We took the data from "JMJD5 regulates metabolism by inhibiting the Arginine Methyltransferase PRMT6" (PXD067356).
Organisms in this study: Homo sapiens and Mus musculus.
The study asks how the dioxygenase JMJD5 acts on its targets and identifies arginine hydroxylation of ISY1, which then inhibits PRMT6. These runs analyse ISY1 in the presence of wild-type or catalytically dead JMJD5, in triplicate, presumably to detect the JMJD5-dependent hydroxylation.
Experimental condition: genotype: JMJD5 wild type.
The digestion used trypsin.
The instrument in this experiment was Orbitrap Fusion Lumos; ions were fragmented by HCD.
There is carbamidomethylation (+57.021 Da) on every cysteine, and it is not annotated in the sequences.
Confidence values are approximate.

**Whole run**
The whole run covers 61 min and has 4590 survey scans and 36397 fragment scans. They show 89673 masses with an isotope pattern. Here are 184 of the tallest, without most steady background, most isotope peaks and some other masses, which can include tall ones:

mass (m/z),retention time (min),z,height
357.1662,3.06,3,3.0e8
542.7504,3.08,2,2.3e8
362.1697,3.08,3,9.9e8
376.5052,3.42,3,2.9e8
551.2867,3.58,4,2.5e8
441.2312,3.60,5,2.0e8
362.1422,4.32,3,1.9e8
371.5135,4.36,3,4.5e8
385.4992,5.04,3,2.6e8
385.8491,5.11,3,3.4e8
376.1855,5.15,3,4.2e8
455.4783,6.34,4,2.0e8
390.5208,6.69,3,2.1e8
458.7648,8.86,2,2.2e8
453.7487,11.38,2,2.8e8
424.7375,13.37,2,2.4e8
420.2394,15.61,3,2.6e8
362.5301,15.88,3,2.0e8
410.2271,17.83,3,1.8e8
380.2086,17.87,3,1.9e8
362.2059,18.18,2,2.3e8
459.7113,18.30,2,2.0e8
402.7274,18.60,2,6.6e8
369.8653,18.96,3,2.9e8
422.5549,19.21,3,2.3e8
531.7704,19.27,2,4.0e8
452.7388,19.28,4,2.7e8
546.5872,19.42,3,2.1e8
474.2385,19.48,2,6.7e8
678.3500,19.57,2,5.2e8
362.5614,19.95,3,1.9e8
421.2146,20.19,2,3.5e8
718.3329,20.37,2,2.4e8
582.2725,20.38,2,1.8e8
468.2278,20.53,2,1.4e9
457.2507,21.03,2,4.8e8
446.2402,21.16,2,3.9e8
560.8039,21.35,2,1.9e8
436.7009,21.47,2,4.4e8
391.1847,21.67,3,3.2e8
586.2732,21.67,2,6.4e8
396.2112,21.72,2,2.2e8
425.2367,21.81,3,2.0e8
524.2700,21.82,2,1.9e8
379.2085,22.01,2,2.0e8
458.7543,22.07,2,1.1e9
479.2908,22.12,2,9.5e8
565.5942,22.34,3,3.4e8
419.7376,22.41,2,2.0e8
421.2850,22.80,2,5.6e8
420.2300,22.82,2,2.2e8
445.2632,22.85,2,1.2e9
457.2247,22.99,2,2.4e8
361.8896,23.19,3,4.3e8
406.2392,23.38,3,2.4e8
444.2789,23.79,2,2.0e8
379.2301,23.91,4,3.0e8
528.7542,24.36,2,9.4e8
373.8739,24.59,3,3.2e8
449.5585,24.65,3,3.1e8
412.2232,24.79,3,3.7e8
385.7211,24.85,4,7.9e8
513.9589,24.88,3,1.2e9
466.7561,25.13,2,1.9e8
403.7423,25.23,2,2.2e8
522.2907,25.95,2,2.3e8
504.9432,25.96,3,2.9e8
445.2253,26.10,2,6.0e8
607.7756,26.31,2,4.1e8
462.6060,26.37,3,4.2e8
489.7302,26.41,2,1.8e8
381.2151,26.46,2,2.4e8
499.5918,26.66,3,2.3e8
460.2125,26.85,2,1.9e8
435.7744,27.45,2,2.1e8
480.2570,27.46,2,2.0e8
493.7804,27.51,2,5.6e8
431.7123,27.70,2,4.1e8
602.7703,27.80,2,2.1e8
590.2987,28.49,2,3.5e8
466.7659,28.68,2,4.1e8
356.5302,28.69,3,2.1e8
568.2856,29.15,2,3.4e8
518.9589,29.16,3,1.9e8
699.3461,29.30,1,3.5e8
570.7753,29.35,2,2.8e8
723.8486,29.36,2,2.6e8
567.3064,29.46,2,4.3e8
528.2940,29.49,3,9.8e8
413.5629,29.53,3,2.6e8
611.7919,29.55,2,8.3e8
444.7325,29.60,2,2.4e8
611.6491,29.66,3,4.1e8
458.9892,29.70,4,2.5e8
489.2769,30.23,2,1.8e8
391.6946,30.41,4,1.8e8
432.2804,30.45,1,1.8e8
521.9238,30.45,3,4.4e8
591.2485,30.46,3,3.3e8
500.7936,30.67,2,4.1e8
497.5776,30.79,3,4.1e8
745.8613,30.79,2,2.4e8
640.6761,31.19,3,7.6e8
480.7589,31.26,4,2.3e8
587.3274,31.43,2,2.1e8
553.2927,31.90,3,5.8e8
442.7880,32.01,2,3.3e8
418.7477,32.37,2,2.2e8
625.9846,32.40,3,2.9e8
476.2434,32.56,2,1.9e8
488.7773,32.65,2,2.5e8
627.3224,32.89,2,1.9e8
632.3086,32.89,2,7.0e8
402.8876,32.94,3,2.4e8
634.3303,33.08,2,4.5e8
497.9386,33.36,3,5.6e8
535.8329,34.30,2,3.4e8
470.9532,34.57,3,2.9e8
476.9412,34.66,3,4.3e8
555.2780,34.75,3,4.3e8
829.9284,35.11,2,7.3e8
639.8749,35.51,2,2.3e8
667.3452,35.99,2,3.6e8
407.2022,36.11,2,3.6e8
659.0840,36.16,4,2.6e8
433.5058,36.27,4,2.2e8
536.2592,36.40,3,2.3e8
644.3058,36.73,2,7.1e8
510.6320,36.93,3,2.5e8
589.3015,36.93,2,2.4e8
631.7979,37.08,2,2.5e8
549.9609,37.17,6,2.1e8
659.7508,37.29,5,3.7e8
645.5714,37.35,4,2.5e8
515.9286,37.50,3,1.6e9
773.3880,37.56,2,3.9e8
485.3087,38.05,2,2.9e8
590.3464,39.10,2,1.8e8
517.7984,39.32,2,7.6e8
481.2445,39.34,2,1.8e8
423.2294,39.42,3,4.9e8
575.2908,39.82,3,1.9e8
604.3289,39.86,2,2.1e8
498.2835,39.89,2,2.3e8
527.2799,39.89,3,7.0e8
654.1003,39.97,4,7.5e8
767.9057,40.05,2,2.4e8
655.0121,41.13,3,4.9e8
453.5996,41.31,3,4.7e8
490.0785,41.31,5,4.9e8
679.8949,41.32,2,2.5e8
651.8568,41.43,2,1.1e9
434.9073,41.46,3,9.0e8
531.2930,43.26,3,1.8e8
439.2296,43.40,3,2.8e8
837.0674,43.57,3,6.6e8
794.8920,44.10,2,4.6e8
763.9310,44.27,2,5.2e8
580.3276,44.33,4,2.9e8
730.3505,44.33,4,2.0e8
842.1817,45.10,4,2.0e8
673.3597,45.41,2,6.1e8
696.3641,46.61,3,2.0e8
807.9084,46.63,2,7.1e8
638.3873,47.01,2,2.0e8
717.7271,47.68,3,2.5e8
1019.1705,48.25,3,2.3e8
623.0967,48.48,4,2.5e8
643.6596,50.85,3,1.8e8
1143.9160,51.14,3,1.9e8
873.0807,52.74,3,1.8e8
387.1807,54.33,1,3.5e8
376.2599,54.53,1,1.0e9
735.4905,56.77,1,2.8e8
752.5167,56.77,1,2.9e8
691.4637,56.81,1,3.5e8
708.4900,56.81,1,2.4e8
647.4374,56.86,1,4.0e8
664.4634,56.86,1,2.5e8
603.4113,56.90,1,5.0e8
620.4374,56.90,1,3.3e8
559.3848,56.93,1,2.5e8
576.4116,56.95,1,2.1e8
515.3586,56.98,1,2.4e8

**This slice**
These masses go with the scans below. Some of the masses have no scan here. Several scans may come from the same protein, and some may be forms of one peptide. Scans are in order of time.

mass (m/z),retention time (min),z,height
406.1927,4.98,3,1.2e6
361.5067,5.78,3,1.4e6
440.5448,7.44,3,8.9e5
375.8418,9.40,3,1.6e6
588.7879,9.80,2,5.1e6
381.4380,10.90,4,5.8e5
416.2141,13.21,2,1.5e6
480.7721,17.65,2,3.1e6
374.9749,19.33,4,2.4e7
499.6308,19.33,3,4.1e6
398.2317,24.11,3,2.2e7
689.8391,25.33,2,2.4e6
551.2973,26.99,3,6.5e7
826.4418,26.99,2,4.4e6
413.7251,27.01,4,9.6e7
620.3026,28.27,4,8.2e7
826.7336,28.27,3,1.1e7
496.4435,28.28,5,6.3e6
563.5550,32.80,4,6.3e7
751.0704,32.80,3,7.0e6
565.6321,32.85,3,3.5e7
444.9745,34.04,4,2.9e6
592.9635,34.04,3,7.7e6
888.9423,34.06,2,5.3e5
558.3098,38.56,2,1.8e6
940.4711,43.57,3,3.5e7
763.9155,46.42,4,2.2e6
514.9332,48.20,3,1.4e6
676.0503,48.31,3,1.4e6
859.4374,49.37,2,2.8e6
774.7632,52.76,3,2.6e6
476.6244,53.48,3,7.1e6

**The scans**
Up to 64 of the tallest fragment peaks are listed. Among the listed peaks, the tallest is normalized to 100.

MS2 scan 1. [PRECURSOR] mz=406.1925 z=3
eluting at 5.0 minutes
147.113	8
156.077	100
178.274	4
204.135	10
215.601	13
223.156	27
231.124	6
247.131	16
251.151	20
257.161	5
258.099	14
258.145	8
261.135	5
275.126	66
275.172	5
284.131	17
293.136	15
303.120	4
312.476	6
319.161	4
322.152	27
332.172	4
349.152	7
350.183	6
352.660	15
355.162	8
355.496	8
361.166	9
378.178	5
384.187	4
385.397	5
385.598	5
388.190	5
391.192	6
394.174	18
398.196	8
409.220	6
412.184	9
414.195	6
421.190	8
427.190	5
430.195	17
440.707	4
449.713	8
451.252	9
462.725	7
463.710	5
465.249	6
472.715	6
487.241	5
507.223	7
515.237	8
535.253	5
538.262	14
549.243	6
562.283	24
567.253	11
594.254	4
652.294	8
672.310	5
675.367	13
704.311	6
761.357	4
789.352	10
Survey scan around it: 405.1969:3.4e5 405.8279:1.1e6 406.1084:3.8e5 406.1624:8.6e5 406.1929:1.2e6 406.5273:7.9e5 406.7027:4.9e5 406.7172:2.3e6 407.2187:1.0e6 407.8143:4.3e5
Candidate: VKHEESGMDGK (90%)
Assignments:
* 147.113 = y1+
* 204.135 = y2+
* 319.161 = y3+
* 507.223 = y5+
* 594.254 = y6+
* 384.187 = b7++
* 449.713 = b8++
* 440.707 = b8-H2O++
Probably mixed in: HISAEQK [z=2] - b2+ 251.151, y2+ 275.172, b4+ 409.220, b5+ 538.262, y5+ 562.283, y6+ 675.367

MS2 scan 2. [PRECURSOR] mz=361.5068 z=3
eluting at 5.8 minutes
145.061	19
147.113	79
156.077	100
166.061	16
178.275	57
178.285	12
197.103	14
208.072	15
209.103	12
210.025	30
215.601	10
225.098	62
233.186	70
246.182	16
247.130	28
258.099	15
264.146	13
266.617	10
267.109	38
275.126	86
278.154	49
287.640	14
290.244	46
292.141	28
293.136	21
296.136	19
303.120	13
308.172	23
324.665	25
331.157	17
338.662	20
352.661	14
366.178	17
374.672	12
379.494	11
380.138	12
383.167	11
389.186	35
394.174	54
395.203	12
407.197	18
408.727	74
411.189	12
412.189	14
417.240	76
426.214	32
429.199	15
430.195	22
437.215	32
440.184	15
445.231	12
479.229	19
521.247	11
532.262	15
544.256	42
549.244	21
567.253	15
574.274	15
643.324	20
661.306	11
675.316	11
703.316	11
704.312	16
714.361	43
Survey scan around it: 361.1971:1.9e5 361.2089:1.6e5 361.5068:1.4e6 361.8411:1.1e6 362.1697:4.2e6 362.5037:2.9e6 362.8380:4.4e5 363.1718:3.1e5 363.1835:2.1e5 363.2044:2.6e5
Candidate: GSSHAVHEMK (99%)
Assignments:
* 147.113 = y1+
* 278.154 = y2+
* 407.197 = y3+
* 544.256 = y4+
* 643.324 = y5+
* 714.361 = y6+
* 426.214 = y7++
* 145.061 = b2+
* 440.184 = b5+
* 338.662 = b7++
* 389.186 = y3-H2O+
* 521.247 = b6-H2O+
* 394.174 = b8-H2O++
* 296.136 = internal-SHA
* 308.172 = internal-HAV
* 366.178 = internal-VHE
* 383.167 = internal-SSHA
* 395.203 = internal-SHAV
* 437.215 = internal-AVHE
* 445.231 = internal-HAVH

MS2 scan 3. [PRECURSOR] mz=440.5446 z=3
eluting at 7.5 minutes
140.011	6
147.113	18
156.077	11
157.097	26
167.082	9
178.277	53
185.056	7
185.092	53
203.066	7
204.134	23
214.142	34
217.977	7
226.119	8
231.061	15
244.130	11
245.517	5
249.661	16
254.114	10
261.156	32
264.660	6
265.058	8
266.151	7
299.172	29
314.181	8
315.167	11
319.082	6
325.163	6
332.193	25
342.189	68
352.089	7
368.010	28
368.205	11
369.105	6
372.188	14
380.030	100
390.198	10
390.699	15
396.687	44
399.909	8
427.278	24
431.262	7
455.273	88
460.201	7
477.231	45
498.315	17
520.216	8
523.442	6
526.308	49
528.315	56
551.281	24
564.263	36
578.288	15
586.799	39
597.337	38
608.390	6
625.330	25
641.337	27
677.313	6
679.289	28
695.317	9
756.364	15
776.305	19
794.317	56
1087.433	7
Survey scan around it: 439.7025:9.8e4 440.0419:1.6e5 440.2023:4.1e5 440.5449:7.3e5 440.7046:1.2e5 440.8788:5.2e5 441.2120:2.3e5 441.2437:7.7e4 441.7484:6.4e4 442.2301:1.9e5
Candidate: ARNLADDSSENK (99%)
Assignments:
* 147.113 = y1+
* 261.156 = y2+
* 390.198 = y3+
* 477.231 = y4+
* 564.263 = y5+
* 679.289 = y6+
* 794.317 = y7+
* 342.189 = b3+
* 455.273 = b4+
* 526.308 = b5+
* 641.337 = b6+
* 756.364 = b7+
* 244.130 = y2-NH3+
* 372.188 = y3-H2O+
* 460.201 = y4-NH3+
* 776.305 = y7-H2O+
* 325.163 = b3-NH3+
* 427.278 = a4+
* 498.315 = a5+
* 299.172 = internal-NLA

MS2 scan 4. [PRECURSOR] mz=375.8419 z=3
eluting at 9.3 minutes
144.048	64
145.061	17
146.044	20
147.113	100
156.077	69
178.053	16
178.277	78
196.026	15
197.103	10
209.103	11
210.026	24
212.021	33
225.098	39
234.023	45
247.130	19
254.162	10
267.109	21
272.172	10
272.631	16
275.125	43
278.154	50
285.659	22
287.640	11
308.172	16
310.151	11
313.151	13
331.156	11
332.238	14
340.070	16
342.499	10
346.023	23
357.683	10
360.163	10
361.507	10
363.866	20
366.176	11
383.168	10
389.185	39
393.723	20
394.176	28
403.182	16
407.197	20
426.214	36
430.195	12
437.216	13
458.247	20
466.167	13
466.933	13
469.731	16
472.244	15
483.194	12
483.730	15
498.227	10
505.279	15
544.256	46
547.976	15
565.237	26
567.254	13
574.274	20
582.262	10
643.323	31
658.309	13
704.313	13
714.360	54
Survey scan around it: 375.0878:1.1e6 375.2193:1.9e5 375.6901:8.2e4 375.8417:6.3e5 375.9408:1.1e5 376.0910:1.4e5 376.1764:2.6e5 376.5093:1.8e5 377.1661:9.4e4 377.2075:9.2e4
Against scan 2, this peptide measures about 43.01 Da heavier. Recurring here: that scan's y1+, y2+, y3+, y4+, y5+, y6+ and y7++. Shifted by that mass, divided by the ion's charge: scan 2's b5+ to 483.194, b7++ to 360.163.
Candidate: [+43.0058]-GSSHAVHEMK (75%); or something else (25%)
Assignments:
* 147.113 = y1+
* 278.154 = y2+
* 407.197 = y3+
* 544.256 = y4+
* 272.631 = y4++
* 643.323 = y5+
* 714.360 = y6+
* 357.683 = y6++
* 426.214 = y7++
* 469.731 = y8++
* 342.499 = y9+++
* 483.194 = b5+
* 582.262 = b6+
* 360.163 = b7++
* 389.185 = y3-H2O+
* 308.172 = internal-HAV
* 366.176 = internal-VHE
* 383.168 = internal-SSHA
* 437.216 = internal-AVHE

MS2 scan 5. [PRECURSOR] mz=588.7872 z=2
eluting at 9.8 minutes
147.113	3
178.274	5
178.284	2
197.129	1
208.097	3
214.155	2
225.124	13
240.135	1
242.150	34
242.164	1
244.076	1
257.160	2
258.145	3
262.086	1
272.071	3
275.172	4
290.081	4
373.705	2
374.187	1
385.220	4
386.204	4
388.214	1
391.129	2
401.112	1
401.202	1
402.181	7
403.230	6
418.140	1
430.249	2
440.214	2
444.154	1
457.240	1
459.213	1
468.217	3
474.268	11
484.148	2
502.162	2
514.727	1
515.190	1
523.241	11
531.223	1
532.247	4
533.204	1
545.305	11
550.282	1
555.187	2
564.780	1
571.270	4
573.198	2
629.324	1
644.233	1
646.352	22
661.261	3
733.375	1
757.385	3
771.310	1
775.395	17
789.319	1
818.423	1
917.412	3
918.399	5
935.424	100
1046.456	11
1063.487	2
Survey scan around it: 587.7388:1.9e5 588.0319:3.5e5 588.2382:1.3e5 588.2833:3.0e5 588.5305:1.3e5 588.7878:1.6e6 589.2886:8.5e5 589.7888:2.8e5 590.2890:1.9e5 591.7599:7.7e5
Candidate: LQCETAAQQK (99%)
Assignments:
* 147.113 = y1+
* 275.172 = y2+
* 403.230 = y3+
* 474.268 = y4+
* 545.305 = y5+
* 646.352 = y6+
* 775.395 = y7+
* 935.424 = y8+
* 468.217 = y8++
* 1063.487 = y9+
* 532.247 = y9++
* 242.150 = b2+
* 402.181 = b3+
* 531.223 = b4+
* 257.160 = y2-H2O+
* 258.145 = y2-NH3+
* 385.220 = y3-H2O+
* 386.204 = y3-NH3+
* 457.240 = y4-NH3+
* 629.324 = y6-NH3+
* 757.385 = y7-H2O+
* 917.412 = y8-H2O+
* 918.399 = y8-NH3+
* 459.213 = y8-H2O++
* 1046.456 = y9-NH3+
* 523.241 = y9-H2O++
* 225.124 = b2-NH3+
* 214.155 = a2+
* 374.187 = a3+
* 262.086 = internal-CE-CO
* 272.071 = internal-CE-H2O
* 290.081 = internal-CE
* 391.129 = internal-CET
* 418.140 = internal-QCE

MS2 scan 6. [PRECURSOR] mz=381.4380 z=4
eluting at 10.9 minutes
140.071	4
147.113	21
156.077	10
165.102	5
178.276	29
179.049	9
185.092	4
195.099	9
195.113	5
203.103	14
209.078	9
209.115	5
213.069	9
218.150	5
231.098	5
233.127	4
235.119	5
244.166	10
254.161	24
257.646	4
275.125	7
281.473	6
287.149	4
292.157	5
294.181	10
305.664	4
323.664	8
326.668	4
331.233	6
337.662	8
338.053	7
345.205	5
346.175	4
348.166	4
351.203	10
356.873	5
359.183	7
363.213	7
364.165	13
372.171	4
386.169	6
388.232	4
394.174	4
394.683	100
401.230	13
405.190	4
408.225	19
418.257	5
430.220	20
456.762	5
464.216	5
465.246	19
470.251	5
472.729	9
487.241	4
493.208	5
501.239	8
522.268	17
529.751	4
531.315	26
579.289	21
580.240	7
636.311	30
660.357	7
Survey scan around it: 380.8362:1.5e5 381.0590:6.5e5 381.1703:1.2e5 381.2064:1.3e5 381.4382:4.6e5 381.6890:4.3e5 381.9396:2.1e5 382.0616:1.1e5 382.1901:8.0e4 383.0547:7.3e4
Candidate: RRNSCNVGGGGGGFK (99%)
Assignments:
* 147.113 = y1+
* 294.181 = y2+
* 351.203 = y3+
* 408.225 = y4+
* 465.246 = y5+
* 233.127 = y5++
* 522.268 = y6+
* 579.289 = y7+
* 636.311 = y8+
* 257.646 = b4++
* 337.662 = b5++
* 394.683 = b6++
* 472.729 = b8++
* 501.239 = b9++
* 529.751 = b10++
* 386.169 = b6-NH3++
* 464.216 = b8-NH3++
Probably mixed in: RPFCSEGCK [z=3] - b2+ 254.161, y3+ 364.165, b3+ 401.230, y4+ 493.208, y5+ 580.240

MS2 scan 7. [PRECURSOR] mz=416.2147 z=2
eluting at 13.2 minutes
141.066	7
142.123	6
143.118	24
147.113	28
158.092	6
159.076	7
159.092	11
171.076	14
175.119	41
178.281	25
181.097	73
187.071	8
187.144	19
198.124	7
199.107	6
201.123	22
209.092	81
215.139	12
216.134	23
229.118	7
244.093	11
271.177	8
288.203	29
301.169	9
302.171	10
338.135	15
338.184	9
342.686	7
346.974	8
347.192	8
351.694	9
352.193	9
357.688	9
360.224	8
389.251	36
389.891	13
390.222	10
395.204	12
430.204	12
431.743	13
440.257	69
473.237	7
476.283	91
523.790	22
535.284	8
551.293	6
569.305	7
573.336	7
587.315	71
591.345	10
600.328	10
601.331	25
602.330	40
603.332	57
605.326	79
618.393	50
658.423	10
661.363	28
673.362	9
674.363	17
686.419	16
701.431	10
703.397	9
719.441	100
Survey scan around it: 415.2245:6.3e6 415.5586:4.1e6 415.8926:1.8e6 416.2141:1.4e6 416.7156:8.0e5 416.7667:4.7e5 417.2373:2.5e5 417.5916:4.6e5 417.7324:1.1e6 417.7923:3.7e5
Candidate: not identified

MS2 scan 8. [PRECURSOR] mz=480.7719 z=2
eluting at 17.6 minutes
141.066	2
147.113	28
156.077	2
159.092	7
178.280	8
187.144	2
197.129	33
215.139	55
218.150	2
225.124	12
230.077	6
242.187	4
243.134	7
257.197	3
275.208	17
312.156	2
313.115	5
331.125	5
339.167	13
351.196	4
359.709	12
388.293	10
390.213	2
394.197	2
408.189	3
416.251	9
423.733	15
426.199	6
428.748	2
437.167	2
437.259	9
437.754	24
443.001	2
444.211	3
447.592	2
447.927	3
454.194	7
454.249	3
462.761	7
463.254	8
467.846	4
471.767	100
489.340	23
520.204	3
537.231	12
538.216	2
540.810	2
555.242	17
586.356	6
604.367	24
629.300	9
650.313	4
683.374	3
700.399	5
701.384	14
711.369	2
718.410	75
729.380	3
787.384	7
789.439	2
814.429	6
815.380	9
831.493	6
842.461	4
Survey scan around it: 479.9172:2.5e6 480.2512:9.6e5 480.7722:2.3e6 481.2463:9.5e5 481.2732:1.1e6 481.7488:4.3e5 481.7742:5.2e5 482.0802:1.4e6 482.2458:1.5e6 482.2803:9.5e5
Candidate: ELNDTLKK (99%)
Assignments:
* 147.113 = y1+
* 275.208 = y2+
* 388.293 = y3+
* 489.340 = y4+
* 604.367 = y5+
* 718.410 = y6+
* 359.709 = y6++
* 831.493 = y7+
* 416.251 = y7++
* 243.134 = b2+
* 814.429 = b7+
* 257.197 = y2-H2O+
* 586.356 = y5-H2O+
* 700.399 = y6-H2O+
* 701.384 = y6-NH3+
* 351.196 = y6-NH3++
* 225.124 = b2-H2O+
* 339.167 = b3-H2O+
* 454.194 = b4-H2O+
* 555.242 = b5-H2O+
* 215.139 = a2+
* 471.767 = p-H2O++
* 230.077 = internal-ND
* 242.187 = internal-LK
* 313.115 = internal-NDT-H2O
* 331.125 = internal-NDT
* 444.211 = internal-LNDT

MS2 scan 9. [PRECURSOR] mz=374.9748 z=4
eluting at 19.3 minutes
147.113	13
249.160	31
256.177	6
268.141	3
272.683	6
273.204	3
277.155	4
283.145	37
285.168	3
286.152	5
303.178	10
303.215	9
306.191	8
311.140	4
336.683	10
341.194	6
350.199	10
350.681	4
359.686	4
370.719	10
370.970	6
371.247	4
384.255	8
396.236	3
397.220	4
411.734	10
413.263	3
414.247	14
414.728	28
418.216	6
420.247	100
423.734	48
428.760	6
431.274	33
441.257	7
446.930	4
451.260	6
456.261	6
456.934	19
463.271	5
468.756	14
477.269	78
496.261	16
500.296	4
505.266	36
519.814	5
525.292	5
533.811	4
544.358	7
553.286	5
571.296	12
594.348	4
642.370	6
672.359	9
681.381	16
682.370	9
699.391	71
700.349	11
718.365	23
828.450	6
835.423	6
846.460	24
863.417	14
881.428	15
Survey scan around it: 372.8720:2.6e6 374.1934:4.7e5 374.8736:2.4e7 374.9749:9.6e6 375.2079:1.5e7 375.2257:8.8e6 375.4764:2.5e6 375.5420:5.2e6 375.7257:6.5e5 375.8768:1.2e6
Candidate: RVQARLDNLQRK (99%)
Assignments:
* 147.113 = y1+
* 303.215 = y2+
* 431.274 = y3+
* 544.358 = y4+
* 272.683 = y4++
* 256.177 = b2+
* 306.191 = b5++
* 420.247 = b7++
* 477.269 = b8++
* 533.811 = b9++
* 413.263 = y3-H2O+
* 414.247 = y3-NH3+
* 594.348 = b5-NH3+
* 411.734 = b7-NH3++
* 468.756 = b8-NH3++
* 370.719 = p-NH3++++
* 456.261 = internal-ARLD
* 370.970 = p-NH3++++ M+1

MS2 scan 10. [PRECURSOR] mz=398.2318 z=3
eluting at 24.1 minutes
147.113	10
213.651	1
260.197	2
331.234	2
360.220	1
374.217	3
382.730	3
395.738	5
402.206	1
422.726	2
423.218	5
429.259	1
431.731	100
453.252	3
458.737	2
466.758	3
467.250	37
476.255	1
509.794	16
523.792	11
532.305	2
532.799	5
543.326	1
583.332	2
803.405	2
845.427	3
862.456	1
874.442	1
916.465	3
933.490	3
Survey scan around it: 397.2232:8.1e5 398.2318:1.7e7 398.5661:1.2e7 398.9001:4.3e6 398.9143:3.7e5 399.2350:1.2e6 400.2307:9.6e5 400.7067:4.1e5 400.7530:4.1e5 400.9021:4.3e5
Candidate: RLRSSFDALK (99%)
Assignments:
* 147.113 = y1+
* 260.197 = y2+
* 331.234 = y3+
* 213.651 = b3++
* 374.217 = b6++
* 862.456 = b7+
* 431.731 = b7++
* 933.490 = b8+
* 467.250 = b8++
* 523.792 = b9++
* 583.332 = b5-NH3+
* 845.427 = b7-NH3+
* 422.726 = b7-H2O++
* 423.218 = b7-NH3++
* 916.465 = b8-NH3+
* 458.737 = b8-NH3++

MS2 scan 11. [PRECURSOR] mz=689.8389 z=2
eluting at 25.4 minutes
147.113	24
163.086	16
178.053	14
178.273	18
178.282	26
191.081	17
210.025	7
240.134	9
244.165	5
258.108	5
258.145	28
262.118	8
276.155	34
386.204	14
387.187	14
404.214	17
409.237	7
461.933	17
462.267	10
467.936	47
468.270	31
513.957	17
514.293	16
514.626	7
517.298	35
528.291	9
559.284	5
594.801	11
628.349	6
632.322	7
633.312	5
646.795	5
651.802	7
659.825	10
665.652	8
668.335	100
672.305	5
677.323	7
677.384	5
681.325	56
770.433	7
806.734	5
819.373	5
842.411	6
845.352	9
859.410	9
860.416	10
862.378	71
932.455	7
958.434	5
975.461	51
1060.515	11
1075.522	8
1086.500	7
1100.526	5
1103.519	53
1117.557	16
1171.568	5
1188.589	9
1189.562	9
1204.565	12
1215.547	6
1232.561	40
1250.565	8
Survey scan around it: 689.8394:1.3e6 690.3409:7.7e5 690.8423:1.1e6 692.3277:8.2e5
Candidate: [+43.0058]-FASQRNDIQEK (85%); or something else (15%)
Assignments:
* 147.113 = y1+
* 276.155 = y2+
* 404.214 = y3+
* 517.298 = y4+
* 632.322 = y5+
* 1117.557 = y9+
* 559.284 = y9++
* 1188.589 = y10+
* 594.801 = y10++
* 191.081 = b1+
* 262.118 = b2+
* 633.312 = b5+
* 862.378 = b7+
* 975.461 = b8+
* 1103.519 = b9+
* 1232.561 = b10+
* 258.145 = y2-H2O+
* 386.204 = y3-H2O+
* 387.187 = y3-NH3+
* 1100.526 = y9-NH3+
* 1171.568 = y10-NH3+
* 845.352 = b7-NH3+
* 958.434 = b8-NH3+
* 1086.500 = b9-NH3+
* 1215.547 = b10-NH3+
* 163.086 = a1+
* 1075.522 = a9+
* 1204.565 = a10+
* 681.325 = p-NH3++
* 258.108 = internal-QE

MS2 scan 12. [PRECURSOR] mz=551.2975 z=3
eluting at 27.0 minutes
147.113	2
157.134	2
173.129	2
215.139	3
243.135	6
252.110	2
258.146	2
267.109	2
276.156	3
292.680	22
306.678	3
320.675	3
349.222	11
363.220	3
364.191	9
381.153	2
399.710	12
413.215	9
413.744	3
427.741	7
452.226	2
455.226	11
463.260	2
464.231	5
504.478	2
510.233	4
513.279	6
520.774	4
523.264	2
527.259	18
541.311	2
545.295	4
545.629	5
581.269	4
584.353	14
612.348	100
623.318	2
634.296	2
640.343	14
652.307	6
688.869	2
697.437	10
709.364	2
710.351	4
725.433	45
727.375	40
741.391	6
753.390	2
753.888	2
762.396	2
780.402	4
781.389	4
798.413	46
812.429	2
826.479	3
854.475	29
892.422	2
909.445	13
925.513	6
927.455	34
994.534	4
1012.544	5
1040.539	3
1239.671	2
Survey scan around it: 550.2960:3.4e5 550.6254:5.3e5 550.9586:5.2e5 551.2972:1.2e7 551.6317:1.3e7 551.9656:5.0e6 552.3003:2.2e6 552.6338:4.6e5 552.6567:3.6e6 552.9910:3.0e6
Candidate: AIRDGVIEASINHEK (99%)
Assignments:
* 147.113 = y1+
* 276.156 = y2+
* 413.215 = y3+
* 527.259 = y4+
* 640.343 = y5+
* 320.675 = y5++
* 727.375 = y6+
* 364.191 = y6++
* 798.413 = y7+
* 399.710 = y7++
* 927.455 = y8+
* 464.231 = y8++
* 1040.539 = y9+
* 520.774 = y9++
* 513.279 = b5+
* 612.348 = b6+
* 306.678 = b6++
* 725.433 = b7+
* 363.220 = b7++
* 854.475 = b8+
* 427.741 = b8++
* 925.513 = b9+
* 463.260 = b9++
* 1012.544 = b10+
* 1239.671 = b12+
* 688.869 = b13++
* 753.390 = b14++
* 258.146 = y2-H2O+
* 510.233 = y4-NH3+
* 623.318 = y5-NH3+
* 709.364 = y6-H2O+
* 710.351 = y6-NH3+
* 780.402 = y7-H2O+
* 781.389 = y7-NH3+
* 909.445 = y8-H2O+
* 455.226 = y8-H2O++
* 994.534 = b10-H2O+
* 157.134 = a2+
* 584.353 = a6+
* 697.437 = a7+
* 826.479 = a8+
* 545.295 = p-H2O+++
* 545.629 = p-NH3+++
* 215.139 = internal-IE-CO
* 243.135 = internal-IE
* 252.110 = internal-NH
* 267.109 = internal-HE
* 381.153 = internal-NHE
* 452.226 = internal-SINH
* 753.888 = b14++ M+1

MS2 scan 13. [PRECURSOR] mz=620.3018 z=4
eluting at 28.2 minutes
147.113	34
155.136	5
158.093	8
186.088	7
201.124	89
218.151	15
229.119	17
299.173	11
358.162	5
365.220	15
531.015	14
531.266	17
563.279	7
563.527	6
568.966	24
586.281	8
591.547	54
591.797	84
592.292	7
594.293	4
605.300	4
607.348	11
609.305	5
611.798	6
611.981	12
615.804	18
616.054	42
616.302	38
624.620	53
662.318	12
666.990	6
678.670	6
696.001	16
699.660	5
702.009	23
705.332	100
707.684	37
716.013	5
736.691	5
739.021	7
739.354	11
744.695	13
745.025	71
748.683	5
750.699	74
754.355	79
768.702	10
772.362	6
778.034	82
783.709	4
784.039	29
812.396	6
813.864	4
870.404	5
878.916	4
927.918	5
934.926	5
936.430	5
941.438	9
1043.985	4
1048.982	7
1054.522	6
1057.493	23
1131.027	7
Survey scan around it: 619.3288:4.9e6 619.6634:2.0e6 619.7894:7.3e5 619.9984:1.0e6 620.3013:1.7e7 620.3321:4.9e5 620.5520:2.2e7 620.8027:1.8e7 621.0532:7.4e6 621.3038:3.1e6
Candidate: DLESAEERREREQQDLEFAK (99%)
Assignments:
* 147.113 = y1+
* 218.151 = y2+
* 365.220 = y3+
* 607.348 = y5+
* 568.966 = y13+++
* 611.981 = y14+++
* 678.670 = y16+++
* 707.684 = y17+++
* 531.015 = y17++++
* 750.699 = y18+++
* 563.279 = y18++++
* 591.547 = y19++++
* 229.119 = b2+
* 358.162 = b3+
* 878.916 = b14++
* 586.281 = b14+++
* 936.430 = b15++
* 624.620 = b15+++
* 662.318 = b16+++
* 1057.493 = b17++
* 705.332 = b17+++
* 1131.027 = b18++
* 754.355 = b18+++
* 778.034 = b19+++
* 870.404 = b14-NH3++
* 927.918 = b15-NH3++
* 1048.982 = b17-NH3++
* 201.124 = a2+
* 615.804 = p-H2O++++
* 616.054 = p-NH3++++
* 531.266 = y17++++ M+1
* 563.527 = y18++++ M+1
* 591.797 = y19++++ M+1
* 616.302 = p-NH3++++ M+1

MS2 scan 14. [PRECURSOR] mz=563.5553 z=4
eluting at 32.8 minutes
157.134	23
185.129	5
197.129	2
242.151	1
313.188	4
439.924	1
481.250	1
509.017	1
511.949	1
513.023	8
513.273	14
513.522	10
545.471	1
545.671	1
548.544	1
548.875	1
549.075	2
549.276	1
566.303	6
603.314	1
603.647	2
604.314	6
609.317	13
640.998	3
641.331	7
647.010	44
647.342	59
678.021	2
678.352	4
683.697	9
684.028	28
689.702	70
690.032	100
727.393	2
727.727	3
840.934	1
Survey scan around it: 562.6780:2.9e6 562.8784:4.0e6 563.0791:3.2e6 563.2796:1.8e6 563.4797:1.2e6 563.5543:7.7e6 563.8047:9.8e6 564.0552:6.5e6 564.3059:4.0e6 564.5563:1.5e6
Candidate: AIQLEYSEARRTMTNALRK (90%)
Assignments:
* 439.924 = y11+++
* 511.949 = y13+++
* 566.303 = y14+++
* 609.317 = y15+++
* 647.010 = y16+++
* 689.702 = y17+++
* 727.393 = y18+++
* 185.129 = b2+
* 313.188 = b3+
* 157.134 = a2+
* 647.342 = y16+++ M+1
* 690.032 = y17+++ M+1
* 727.727 = y18+++ M+1

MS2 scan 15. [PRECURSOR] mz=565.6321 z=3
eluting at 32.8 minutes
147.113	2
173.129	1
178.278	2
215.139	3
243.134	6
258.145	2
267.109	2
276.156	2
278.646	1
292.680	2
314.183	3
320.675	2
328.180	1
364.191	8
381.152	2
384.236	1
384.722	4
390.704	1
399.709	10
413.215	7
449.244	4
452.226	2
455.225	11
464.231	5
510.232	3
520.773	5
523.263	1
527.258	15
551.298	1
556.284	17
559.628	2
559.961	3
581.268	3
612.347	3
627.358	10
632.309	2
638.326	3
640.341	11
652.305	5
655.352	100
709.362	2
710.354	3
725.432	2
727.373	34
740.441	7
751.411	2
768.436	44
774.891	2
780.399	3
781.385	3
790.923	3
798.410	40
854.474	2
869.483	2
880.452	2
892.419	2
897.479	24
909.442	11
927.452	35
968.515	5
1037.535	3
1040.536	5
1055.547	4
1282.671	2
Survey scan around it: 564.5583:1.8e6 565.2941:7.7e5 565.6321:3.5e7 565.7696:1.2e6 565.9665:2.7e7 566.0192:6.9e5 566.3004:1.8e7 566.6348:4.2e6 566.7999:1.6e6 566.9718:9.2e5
Relative to scan 12, this peptide measures about 43.00 Da heavier. Recurring here: that scan's y6+, y6++, y7+, y7++, y8+, y8++, y9+ and y9++. Moved by the same mass, divided by the ion's charge: scan 12's b5+ to 556.284, b6+ to 655.352, b6++ to 328.180, b7+ to 768.436, b7++ to 384.722.
Candidate: [+43.0058]-AIRDGVIEASINHEK (90%)
Assignments:
* 147.113 = y1+
* 276.156 = y2+
* 413.215 = y3+
* 527.258 = y4+
* 640.341 = y5+
* 320.675 = y5++
* 727.373 = y6+
* 364.191 = y6++
* 798.410 = y7+
* 399.709 = y7++
* 927.452 = y8+
* 464.231 = y8++
* 1040.536 = y9+
* 520.773 = y9++
* 790.923 = y14++
* 384.236 = b3+
* 556.284 = b5+
* 278.646 = b5++
* 655.352 = b6+
* 328.180 = b6++
* 768.436 = b7+
* 384.722 = b7++
* 897.479 = b8+
* 449.244 = b8++
* 968.515 = b9+
* 1055.547 = b10+
* 1282.671 = b12+
* 774.891 = b14++
* 258.145 = y2-H2O+
* 510.232 = y4-NH3+
* 709.362 = y6-H2O+
* 710.354 = y6-NH3+
* 780.399 = y7-H2O+
* 781.385 = y7-NH3+
* 390.704 = y7-H2O++
* 909.442 = y8-H2O+
* 455.225 = y8-H2O++
* 638.326 = b6-NH3+
* 751.411 = b7-NH3+
* 880.452 = b8-NH3+
* 1037.535 = b10-H2O+
* 627.358 = a6+
* 740.441 = a7+
* 869.483 = a8+
* 559.628 = p-H2O+++
* 559.961 = p-NH3+++
* 215.139 = internal-IE-CO
* 243.134 = internal-IE
* 267.109 = internal-HE
* 381.152 = internal-NHE
* 452.226 = internal-SINH

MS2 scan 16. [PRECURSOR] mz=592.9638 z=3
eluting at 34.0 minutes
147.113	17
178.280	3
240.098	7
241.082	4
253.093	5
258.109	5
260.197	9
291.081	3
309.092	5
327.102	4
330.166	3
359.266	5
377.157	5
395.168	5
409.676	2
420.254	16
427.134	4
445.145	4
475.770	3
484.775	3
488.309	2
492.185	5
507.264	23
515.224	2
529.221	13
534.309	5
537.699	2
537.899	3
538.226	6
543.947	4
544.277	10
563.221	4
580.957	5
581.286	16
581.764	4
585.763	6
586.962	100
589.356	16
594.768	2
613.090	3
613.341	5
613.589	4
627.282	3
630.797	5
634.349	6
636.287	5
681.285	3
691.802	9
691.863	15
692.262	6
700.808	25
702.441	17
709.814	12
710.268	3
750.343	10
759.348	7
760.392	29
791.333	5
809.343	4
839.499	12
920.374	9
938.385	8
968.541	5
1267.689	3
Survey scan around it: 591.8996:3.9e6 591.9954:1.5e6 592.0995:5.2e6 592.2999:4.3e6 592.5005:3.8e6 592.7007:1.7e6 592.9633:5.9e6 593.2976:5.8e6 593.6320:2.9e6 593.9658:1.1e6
Candidate: EQHDAEVEHLTEVLK (99%)
Assignments:
* 147.113 = y1+
* 260.197 = y2+
* 359.266 = y3+
* 488.309 = y4+
* 589.356 = y5+
* 702.441 = y6+
* 839.499 = y7+
* 420.254 = y7++
* 968.541 = y8+
* 484.775 = y8++
* 534.309 = y9++
* 1267.689 = y11+
* 634.349 = y11++
* 691.863 = y12++
* 760.392 = y13++
* 507.264 = y13+++
* 258.109 = b2+
* 395.168 = b3+
* 710.268 = b6+
* 809.343 = b7+
* 938.385 = b8+
* 538.226 = b9++
* 594.768 = b10++
* 709.814 = b12++
* 759.348 = b13++
* 475.770 = y8-H2O++
* 240.098 = b2-H2O+
* 241.082 = b2-NH3+
* 377.157 = b3-H2O+
* 492.185 = b4-H2O+
* 563.221 = b5-H2O+
* 692.262 = b6-H2O+
* 791.333 = b7-H2O+
* 920.374 = b8-H2O+
* 529.221 = b9-H2O++
* 585.763 = b10-H2O++
* 636.287 = b11-H2O++
* 700.808 = b12-H2O++
* 750.343 = b13-H2O++
* 586.962 = p-H2O+++
* 253.093 = internal-HD
* 330.166 = internal-TEV

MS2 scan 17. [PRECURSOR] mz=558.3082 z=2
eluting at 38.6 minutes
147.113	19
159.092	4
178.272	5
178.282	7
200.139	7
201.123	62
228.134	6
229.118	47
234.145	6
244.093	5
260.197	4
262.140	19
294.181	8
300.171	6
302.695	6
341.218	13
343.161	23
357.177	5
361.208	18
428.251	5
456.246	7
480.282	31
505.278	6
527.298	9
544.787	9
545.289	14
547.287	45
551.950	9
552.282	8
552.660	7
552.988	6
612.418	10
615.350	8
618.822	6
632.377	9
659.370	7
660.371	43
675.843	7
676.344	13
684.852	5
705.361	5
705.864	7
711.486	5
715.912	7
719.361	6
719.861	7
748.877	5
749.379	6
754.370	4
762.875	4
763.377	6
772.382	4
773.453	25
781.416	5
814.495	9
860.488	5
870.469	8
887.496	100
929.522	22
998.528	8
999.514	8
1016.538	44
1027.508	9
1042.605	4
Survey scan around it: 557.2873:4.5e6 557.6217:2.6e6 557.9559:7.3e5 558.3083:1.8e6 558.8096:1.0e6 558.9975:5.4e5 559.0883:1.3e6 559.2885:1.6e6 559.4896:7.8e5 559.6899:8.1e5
Candidate: VENLLWVDK (99%)
Assignments:
* 147.113 = y1+
* 262.140 = y2+
* 361.208 = y3+
* 547.287 = y4+
* 660.371 = y5+
* 773.453 = y6+
* 887.496 = y7+
* 1016.538 = y8+
* 229.118 = b2+
* 343.161 = b3+
* 456.246 = b4+
* 870.469 = y7-NH3+
* 998.528 = y8-H2O+
* 999.514 = y8-NH3+
* 201.123 = a2+
* 428.251 = a4+
* 200.139 = internal-NL-CO
* 228.134 = internal-NL
* 244.093 = internal-EN
* 300.171 = internal-LW
* 341.218 = internal-NLL
* 357.177 = internal-ENL
* 527.298 = internal-NLLW
* 159.092 = immonium W

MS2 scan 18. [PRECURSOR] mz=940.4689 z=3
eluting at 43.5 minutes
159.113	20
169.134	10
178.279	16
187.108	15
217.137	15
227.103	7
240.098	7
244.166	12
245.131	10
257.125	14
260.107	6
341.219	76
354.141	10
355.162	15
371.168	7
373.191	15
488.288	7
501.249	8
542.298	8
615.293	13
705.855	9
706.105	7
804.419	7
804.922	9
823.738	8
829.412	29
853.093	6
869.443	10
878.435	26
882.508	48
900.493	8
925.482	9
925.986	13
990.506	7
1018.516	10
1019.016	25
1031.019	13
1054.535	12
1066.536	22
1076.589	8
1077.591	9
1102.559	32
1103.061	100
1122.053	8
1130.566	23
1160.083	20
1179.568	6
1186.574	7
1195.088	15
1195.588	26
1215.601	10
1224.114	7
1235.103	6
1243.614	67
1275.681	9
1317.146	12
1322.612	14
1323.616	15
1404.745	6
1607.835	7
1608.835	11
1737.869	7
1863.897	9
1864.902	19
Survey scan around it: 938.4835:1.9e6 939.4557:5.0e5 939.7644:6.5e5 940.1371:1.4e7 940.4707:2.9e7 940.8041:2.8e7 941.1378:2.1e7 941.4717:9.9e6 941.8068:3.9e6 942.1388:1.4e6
Candidate: SVFPEQANNNEWARYLYYTGRIK (90%)
Assignments:
* 900.493 = y7+
* 1031.019 = y16++
* 1066.536 = y17++
* 1130.566 = y18++
* 1195.088 = y19++
* 1243.614 = y20++
* 829.412 = y20+++
* 1317.146 = y21++
* 878.435 = y21+++
* 187.108 = b2+
* 1122.053 = y18-NH3++
* 1186.574 = y19-NH3++
* 1235.103 = y20-NH3++
* 159.113 = a2+
* 355.162 = internal-PEQ
* 1195.588 = y19++ M+1
Probably mixed in: LMQQNPAGELEGFQAQGHPPSLFPPK [z=3] - y2+ 244.166, b2+ 245.131, y3+ 341.219, b3+ 373.191, y4+ 488.288, b4+ 501.249, b5+ 615.293, y8+ 882.508, y10+ 1076.589, y12+ 1275.681, y15+ 1607.835

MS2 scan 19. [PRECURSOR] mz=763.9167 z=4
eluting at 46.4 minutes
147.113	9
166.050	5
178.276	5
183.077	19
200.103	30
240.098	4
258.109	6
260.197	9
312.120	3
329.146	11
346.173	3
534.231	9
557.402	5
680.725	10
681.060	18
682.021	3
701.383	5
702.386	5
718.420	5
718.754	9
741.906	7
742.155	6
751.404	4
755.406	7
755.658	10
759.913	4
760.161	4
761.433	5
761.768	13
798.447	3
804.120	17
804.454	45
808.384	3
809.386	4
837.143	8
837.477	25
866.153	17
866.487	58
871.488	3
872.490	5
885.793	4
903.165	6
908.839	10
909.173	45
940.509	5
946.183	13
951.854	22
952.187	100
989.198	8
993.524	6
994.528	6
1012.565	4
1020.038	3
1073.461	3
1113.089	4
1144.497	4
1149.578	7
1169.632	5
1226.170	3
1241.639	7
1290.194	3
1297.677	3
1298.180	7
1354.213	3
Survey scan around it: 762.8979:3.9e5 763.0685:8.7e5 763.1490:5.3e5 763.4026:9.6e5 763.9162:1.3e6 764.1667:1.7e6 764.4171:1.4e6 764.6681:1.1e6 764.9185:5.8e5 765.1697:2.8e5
Candidate: not identified

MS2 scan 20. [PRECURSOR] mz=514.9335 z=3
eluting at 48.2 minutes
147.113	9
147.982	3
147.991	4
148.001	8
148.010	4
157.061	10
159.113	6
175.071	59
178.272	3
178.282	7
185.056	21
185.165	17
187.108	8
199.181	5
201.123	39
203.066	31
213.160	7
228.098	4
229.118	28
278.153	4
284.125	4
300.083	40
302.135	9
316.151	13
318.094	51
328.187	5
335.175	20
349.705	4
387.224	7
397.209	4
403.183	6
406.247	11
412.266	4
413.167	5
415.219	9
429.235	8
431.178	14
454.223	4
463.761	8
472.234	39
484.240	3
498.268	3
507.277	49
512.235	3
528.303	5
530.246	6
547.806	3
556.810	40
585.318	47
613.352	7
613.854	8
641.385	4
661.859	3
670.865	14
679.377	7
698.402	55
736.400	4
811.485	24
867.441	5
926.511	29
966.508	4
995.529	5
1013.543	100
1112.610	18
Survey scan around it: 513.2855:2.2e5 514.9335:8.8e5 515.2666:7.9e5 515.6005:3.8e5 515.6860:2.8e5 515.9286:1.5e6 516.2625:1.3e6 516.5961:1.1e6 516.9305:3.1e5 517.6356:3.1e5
Candidate: DSDLVSDILIHGMK (99%)
Assignments:
* 147.113 = y1+
* 278.153 = y2+
* 335.175 = y3+
* 472.234 = y4+
* 585.318 = y5+
* 698.402 = y6+
* 349.705 = y6++
* 811.485 = y7+
* 406.247 = y7++
* 926.511 = y8+
* 463.761 = y8++
* 1013.543 = y9+
* 507.277 = y9++
* 1112.610 = y10+
* 556.810 = y10++
* 613.352 = y11++
* 670.865 = y12++
* 203.066 = b2+
* 318.094 = b3+
* 431.178 = b4+
* 530.246 = b5+
* 454.223 = y4-H2O+
* 995.529 = y9-H2O+
* 498.268 = y9-H2O++
* 547.806 = y10-H2O++
* 661.859 = y12-H2O++
* 185.056 = b2-H2O+
* 300.083 = b3-H2O+
* 413.167 = b4-H2O+
* 512.235 = b5-H2O+
* 175.071 = a2+
* 403.183 = a4+
* 159.113 = internal-VS-CO
* 185.165 = internal-LV-CO
* 187.108 = internal-VS
* 201.123 = internal-DL-CO
* 213.160 = internal-LV
* 229.118 = internal-DL
* 284.125 = internal-VSD-H2O
* 302.135 = internal-VSD
* 316.151 = internal-SDL
* 328.187 = internal-DLV
* 415.219 = internal-SDLV
* 429.235 = internal-SDIL
* 613.854 = y11++ M+1

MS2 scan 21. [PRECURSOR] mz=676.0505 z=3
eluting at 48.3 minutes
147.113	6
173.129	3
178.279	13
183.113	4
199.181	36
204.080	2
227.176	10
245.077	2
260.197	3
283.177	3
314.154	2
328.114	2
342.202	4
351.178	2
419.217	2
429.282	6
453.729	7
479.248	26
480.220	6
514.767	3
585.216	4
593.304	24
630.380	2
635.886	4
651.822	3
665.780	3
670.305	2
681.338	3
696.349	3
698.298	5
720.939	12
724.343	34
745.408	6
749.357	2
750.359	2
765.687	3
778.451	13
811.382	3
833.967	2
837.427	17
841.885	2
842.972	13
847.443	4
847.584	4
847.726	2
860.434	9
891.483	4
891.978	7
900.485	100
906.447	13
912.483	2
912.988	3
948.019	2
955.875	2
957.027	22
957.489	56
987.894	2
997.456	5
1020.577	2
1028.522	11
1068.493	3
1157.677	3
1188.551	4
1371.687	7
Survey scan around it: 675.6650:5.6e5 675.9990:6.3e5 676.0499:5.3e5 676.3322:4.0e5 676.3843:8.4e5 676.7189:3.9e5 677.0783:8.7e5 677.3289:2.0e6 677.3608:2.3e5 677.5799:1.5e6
Candidate: IIDEDGLLNLIRTMPGKK (99%)
Assignments:
* 147.113 = y1+
* 429.282 = y4+
* 1157.677 = y10+
* 635.886 = y11++
* 720.939 = y13++
* 778.451 = y14++
* 842.972 = y15++
* 900.485 = y16++
* 957.027 = y17++
* 227.176 = b2+
* 342.202 = b3+
* 833.967 = y15-H2O++
* 891.483 = y16-H2O++
* 891.978 = y16-NH3++
* 948.019 = y17-H2O++
* 199.181 = a2+
* 245.077 = internal-DE
* 283.177 = internal-PGK

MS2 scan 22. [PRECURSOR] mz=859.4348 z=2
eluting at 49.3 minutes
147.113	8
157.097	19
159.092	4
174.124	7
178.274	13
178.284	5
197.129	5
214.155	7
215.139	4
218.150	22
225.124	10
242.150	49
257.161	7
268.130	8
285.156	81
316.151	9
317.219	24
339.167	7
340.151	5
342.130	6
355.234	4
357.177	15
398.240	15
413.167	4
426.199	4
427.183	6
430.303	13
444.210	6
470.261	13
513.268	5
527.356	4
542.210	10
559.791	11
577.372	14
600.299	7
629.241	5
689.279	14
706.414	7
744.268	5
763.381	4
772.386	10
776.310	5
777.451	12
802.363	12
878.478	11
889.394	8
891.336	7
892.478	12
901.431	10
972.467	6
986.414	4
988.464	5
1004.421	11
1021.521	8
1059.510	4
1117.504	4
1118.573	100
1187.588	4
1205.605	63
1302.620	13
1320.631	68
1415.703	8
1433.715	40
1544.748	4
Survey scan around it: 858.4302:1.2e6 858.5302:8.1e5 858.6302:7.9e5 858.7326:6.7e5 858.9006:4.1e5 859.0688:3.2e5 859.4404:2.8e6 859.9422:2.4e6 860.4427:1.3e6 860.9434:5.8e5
Candidate: [+43.0058]-LQLDSPEDAEFIVAK (80%); or something else (20%)
Assignments:
* 147.113 = y1+
* 218.150 = y2+
* 317.219 = y3+
* 430.303 = y4+
* 577.372 = y5+
* 706.414 = y6+
* 777.451 = y7+
* 892.478 = y8+
* 1021.521 = y9+
* 1118.573 = y10+
* 559.791 = y10++
* 1205.605 = y11+
* 1320.631 = y12+
* 1433.715 = y13+
* 157.097 = b1+
* 285.156 = b2+
* 398.240 = b3+
* 513.268 = b4+
* 600.299 = b5+
* 1187.588 = y11-H2O+
* 1302.620 = y12-H2O+
* 1415.703 = y13-H2O+
* 1544.748 = y14-NH3+
* 772.386 = y14-H2O++
* 268.130 = b2-NH3+
* 257.161 = a2+
* 214.155 = internal-QL-CO
* 242.150 = internal-QL
* 316.151 = internal-LDS
* 342.130 = internal-PED
* 357.177 = internal-QLD
* 413.167 = internal-PEDA
* 444.210 = internal-QLDS
* 542.210 = internal-PEDAE
* 689.279 = internal-PEDAEF

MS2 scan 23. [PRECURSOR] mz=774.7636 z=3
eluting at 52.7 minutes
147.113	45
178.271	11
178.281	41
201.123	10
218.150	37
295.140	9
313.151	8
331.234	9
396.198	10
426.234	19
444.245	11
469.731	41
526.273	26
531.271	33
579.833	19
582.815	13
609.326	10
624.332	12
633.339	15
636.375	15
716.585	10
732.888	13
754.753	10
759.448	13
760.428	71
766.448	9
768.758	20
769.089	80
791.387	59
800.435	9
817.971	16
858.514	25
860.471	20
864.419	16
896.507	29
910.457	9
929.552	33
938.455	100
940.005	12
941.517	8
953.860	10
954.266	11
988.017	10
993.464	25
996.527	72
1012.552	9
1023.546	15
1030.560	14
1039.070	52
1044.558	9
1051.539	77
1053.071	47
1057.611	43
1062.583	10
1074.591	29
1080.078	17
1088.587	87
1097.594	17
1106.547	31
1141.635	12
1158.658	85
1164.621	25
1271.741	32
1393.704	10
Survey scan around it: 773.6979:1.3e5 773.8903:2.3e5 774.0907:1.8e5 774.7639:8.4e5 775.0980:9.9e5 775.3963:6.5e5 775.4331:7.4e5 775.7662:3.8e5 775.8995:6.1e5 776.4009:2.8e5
Candidate: [+43.0058]-RSLMPYFLLTQAVRTGNLAK (40%); or something else (60%)
Assignments:
* 147.113 = y1+
* 218.150 = y2+
* 331.234 = y3+
* 759.448 = y7+
* 858.514 = y8+
* 929.552 = y9+
* 1057.611 = y10+
* 1158.658 = y11+
* 579.833 = y11++
* 1271.741 = y12+
* 636.375 = y12++
* 766.448 = y14++
* 896.507 = y16++
* 531.271 = b4+
* 791.387 = b6+
* 396.198 = b6++
* 938.455 = b7+
* 469.731 = b7++
* 1051.539 = b8+
* 526.273 = b8++
* 1164.621 = b9+
* 582.815 = b9++
* 633.339 = b10++
* 732.888 = b12++
* 860.471 = b14++
* 996.527 = b17++
* 1053.071 = b18++
* 1088.587 = b19++
* 201.123 = y2-NH3+
* 1141.635 = y11-NH3+
* 624.332 = b10-H2O++
* 988.017 = b17-NH3++
* 1044.558 = b18-NH3++
* 1080.078 = b19-NH3++
* 910.457 = a7+
* 1023.546 = a8+
* 768.758 = p-H2O+++
* 769.089 = p-NH3+++

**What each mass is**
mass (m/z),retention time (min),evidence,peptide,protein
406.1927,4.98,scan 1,VKHEESGMDGK,CCDC138
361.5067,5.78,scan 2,GSSHAVHEMK,CCDC138
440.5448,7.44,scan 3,ARNLADDSSENK,RFC1
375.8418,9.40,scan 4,[+43.0058]-GSSHAVHEMK (uncertain),"CCDC138, if the peptide is right"
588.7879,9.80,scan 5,LQCETAAQQK,CCDC138
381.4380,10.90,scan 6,RRNSCNVGGGGGGFK,MEPCE
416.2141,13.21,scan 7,unassigned,-
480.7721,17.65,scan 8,ELNDTLKK,CCDC138
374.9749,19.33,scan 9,RVQARLDNLQRK,CCDC138
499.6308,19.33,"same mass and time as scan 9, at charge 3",RVQARLDNLQRK,CCDC138
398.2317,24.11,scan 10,RLRSSFDALK,CCDC138
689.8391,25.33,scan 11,[+43.0058]-FASQRNDIQEK,CCDC138
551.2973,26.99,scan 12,AIRDGVIEASINHEK,PSMD3
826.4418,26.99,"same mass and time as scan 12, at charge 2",AIRDGVIEASINHEK,PSMD3
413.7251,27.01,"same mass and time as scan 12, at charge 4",AIRDGVIEASINHEK,PSMD3
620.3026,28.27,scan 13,DLESAEERREREQQDLEFAK,PSMD3
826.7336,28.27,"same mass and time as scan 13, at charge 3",DLESAEERREREQQDLEFAK,PSMD3
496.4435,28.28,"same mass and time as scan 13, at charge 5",DLESAEERREREQQDLEFAK,PSMD3
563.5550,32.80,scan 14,AIQLEYSEARRTMTNALRK,PSMD3
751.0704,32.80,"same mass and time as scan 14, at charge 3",AIQLEYSEARRTMTNALRK,PSMD3
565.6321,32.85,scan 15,[+43.0058]-AIRDGVIEASINHEK,PSMD3
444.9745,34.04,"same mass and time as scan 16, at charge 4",EQHDAEVEHLTEVLK,CCDC138
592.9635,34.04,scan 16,EQHDAEVEHLTEVLK,CCDC138
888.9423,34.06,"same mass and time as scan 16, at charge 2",EQHDAEVEHLTEVLK,CCDC138
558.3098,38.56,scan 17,VENLLWVDK,RFC1
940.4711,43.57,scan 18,SVFPEQANNNEWARYLYYTGRIK,PSMD3
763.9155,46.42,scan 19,unassigned,-
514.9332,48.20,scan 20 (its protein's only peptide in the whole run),DSDLVSDILIHGMK,DIS3L (rests on one peptide)
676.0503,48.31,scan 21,IIDEDGLLNLIRTMPGKK,RFC1
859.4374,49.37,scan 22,[+43.0058]-LQLDSPEDAEFIVAK (uncertain),"PSMD3, if the peptide is right"
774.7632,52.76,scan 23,[+43.0058]-RSLMPYFLLTQAVRTGNLAK (only a guess),"PSMD3, if the peptide is right"
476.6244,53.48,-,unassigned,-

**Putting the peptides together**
- Scans 1, 2, 5, 8, 9, 10, 11 and 16: 8 peptides of Coiled-coil domain-containing protein 138 (CCDC138, Q96M89). These scans cover residues 191-200, 245-259, 267-284, 302-313, 324-333, 373-383 and 389-399 of its 665 residues. Scan 4 may belong here too.
- Scans 3, 17 and 21: 3 peptides of Replication factor C subunit 1 (RFC1, P35251). These scans cover residues 469-486 and 569-589 of its 1148 residues.
- Scans 12, 13, 14, 15 and 18: 4 peptides of 26S proteasome non-ATPase regulatory subunit 3 (PSMD3, O43242). These scans cover residues 274-315, 441-455 and 504-523 of its 534 residues. Scans 22 and 23 may belong here too.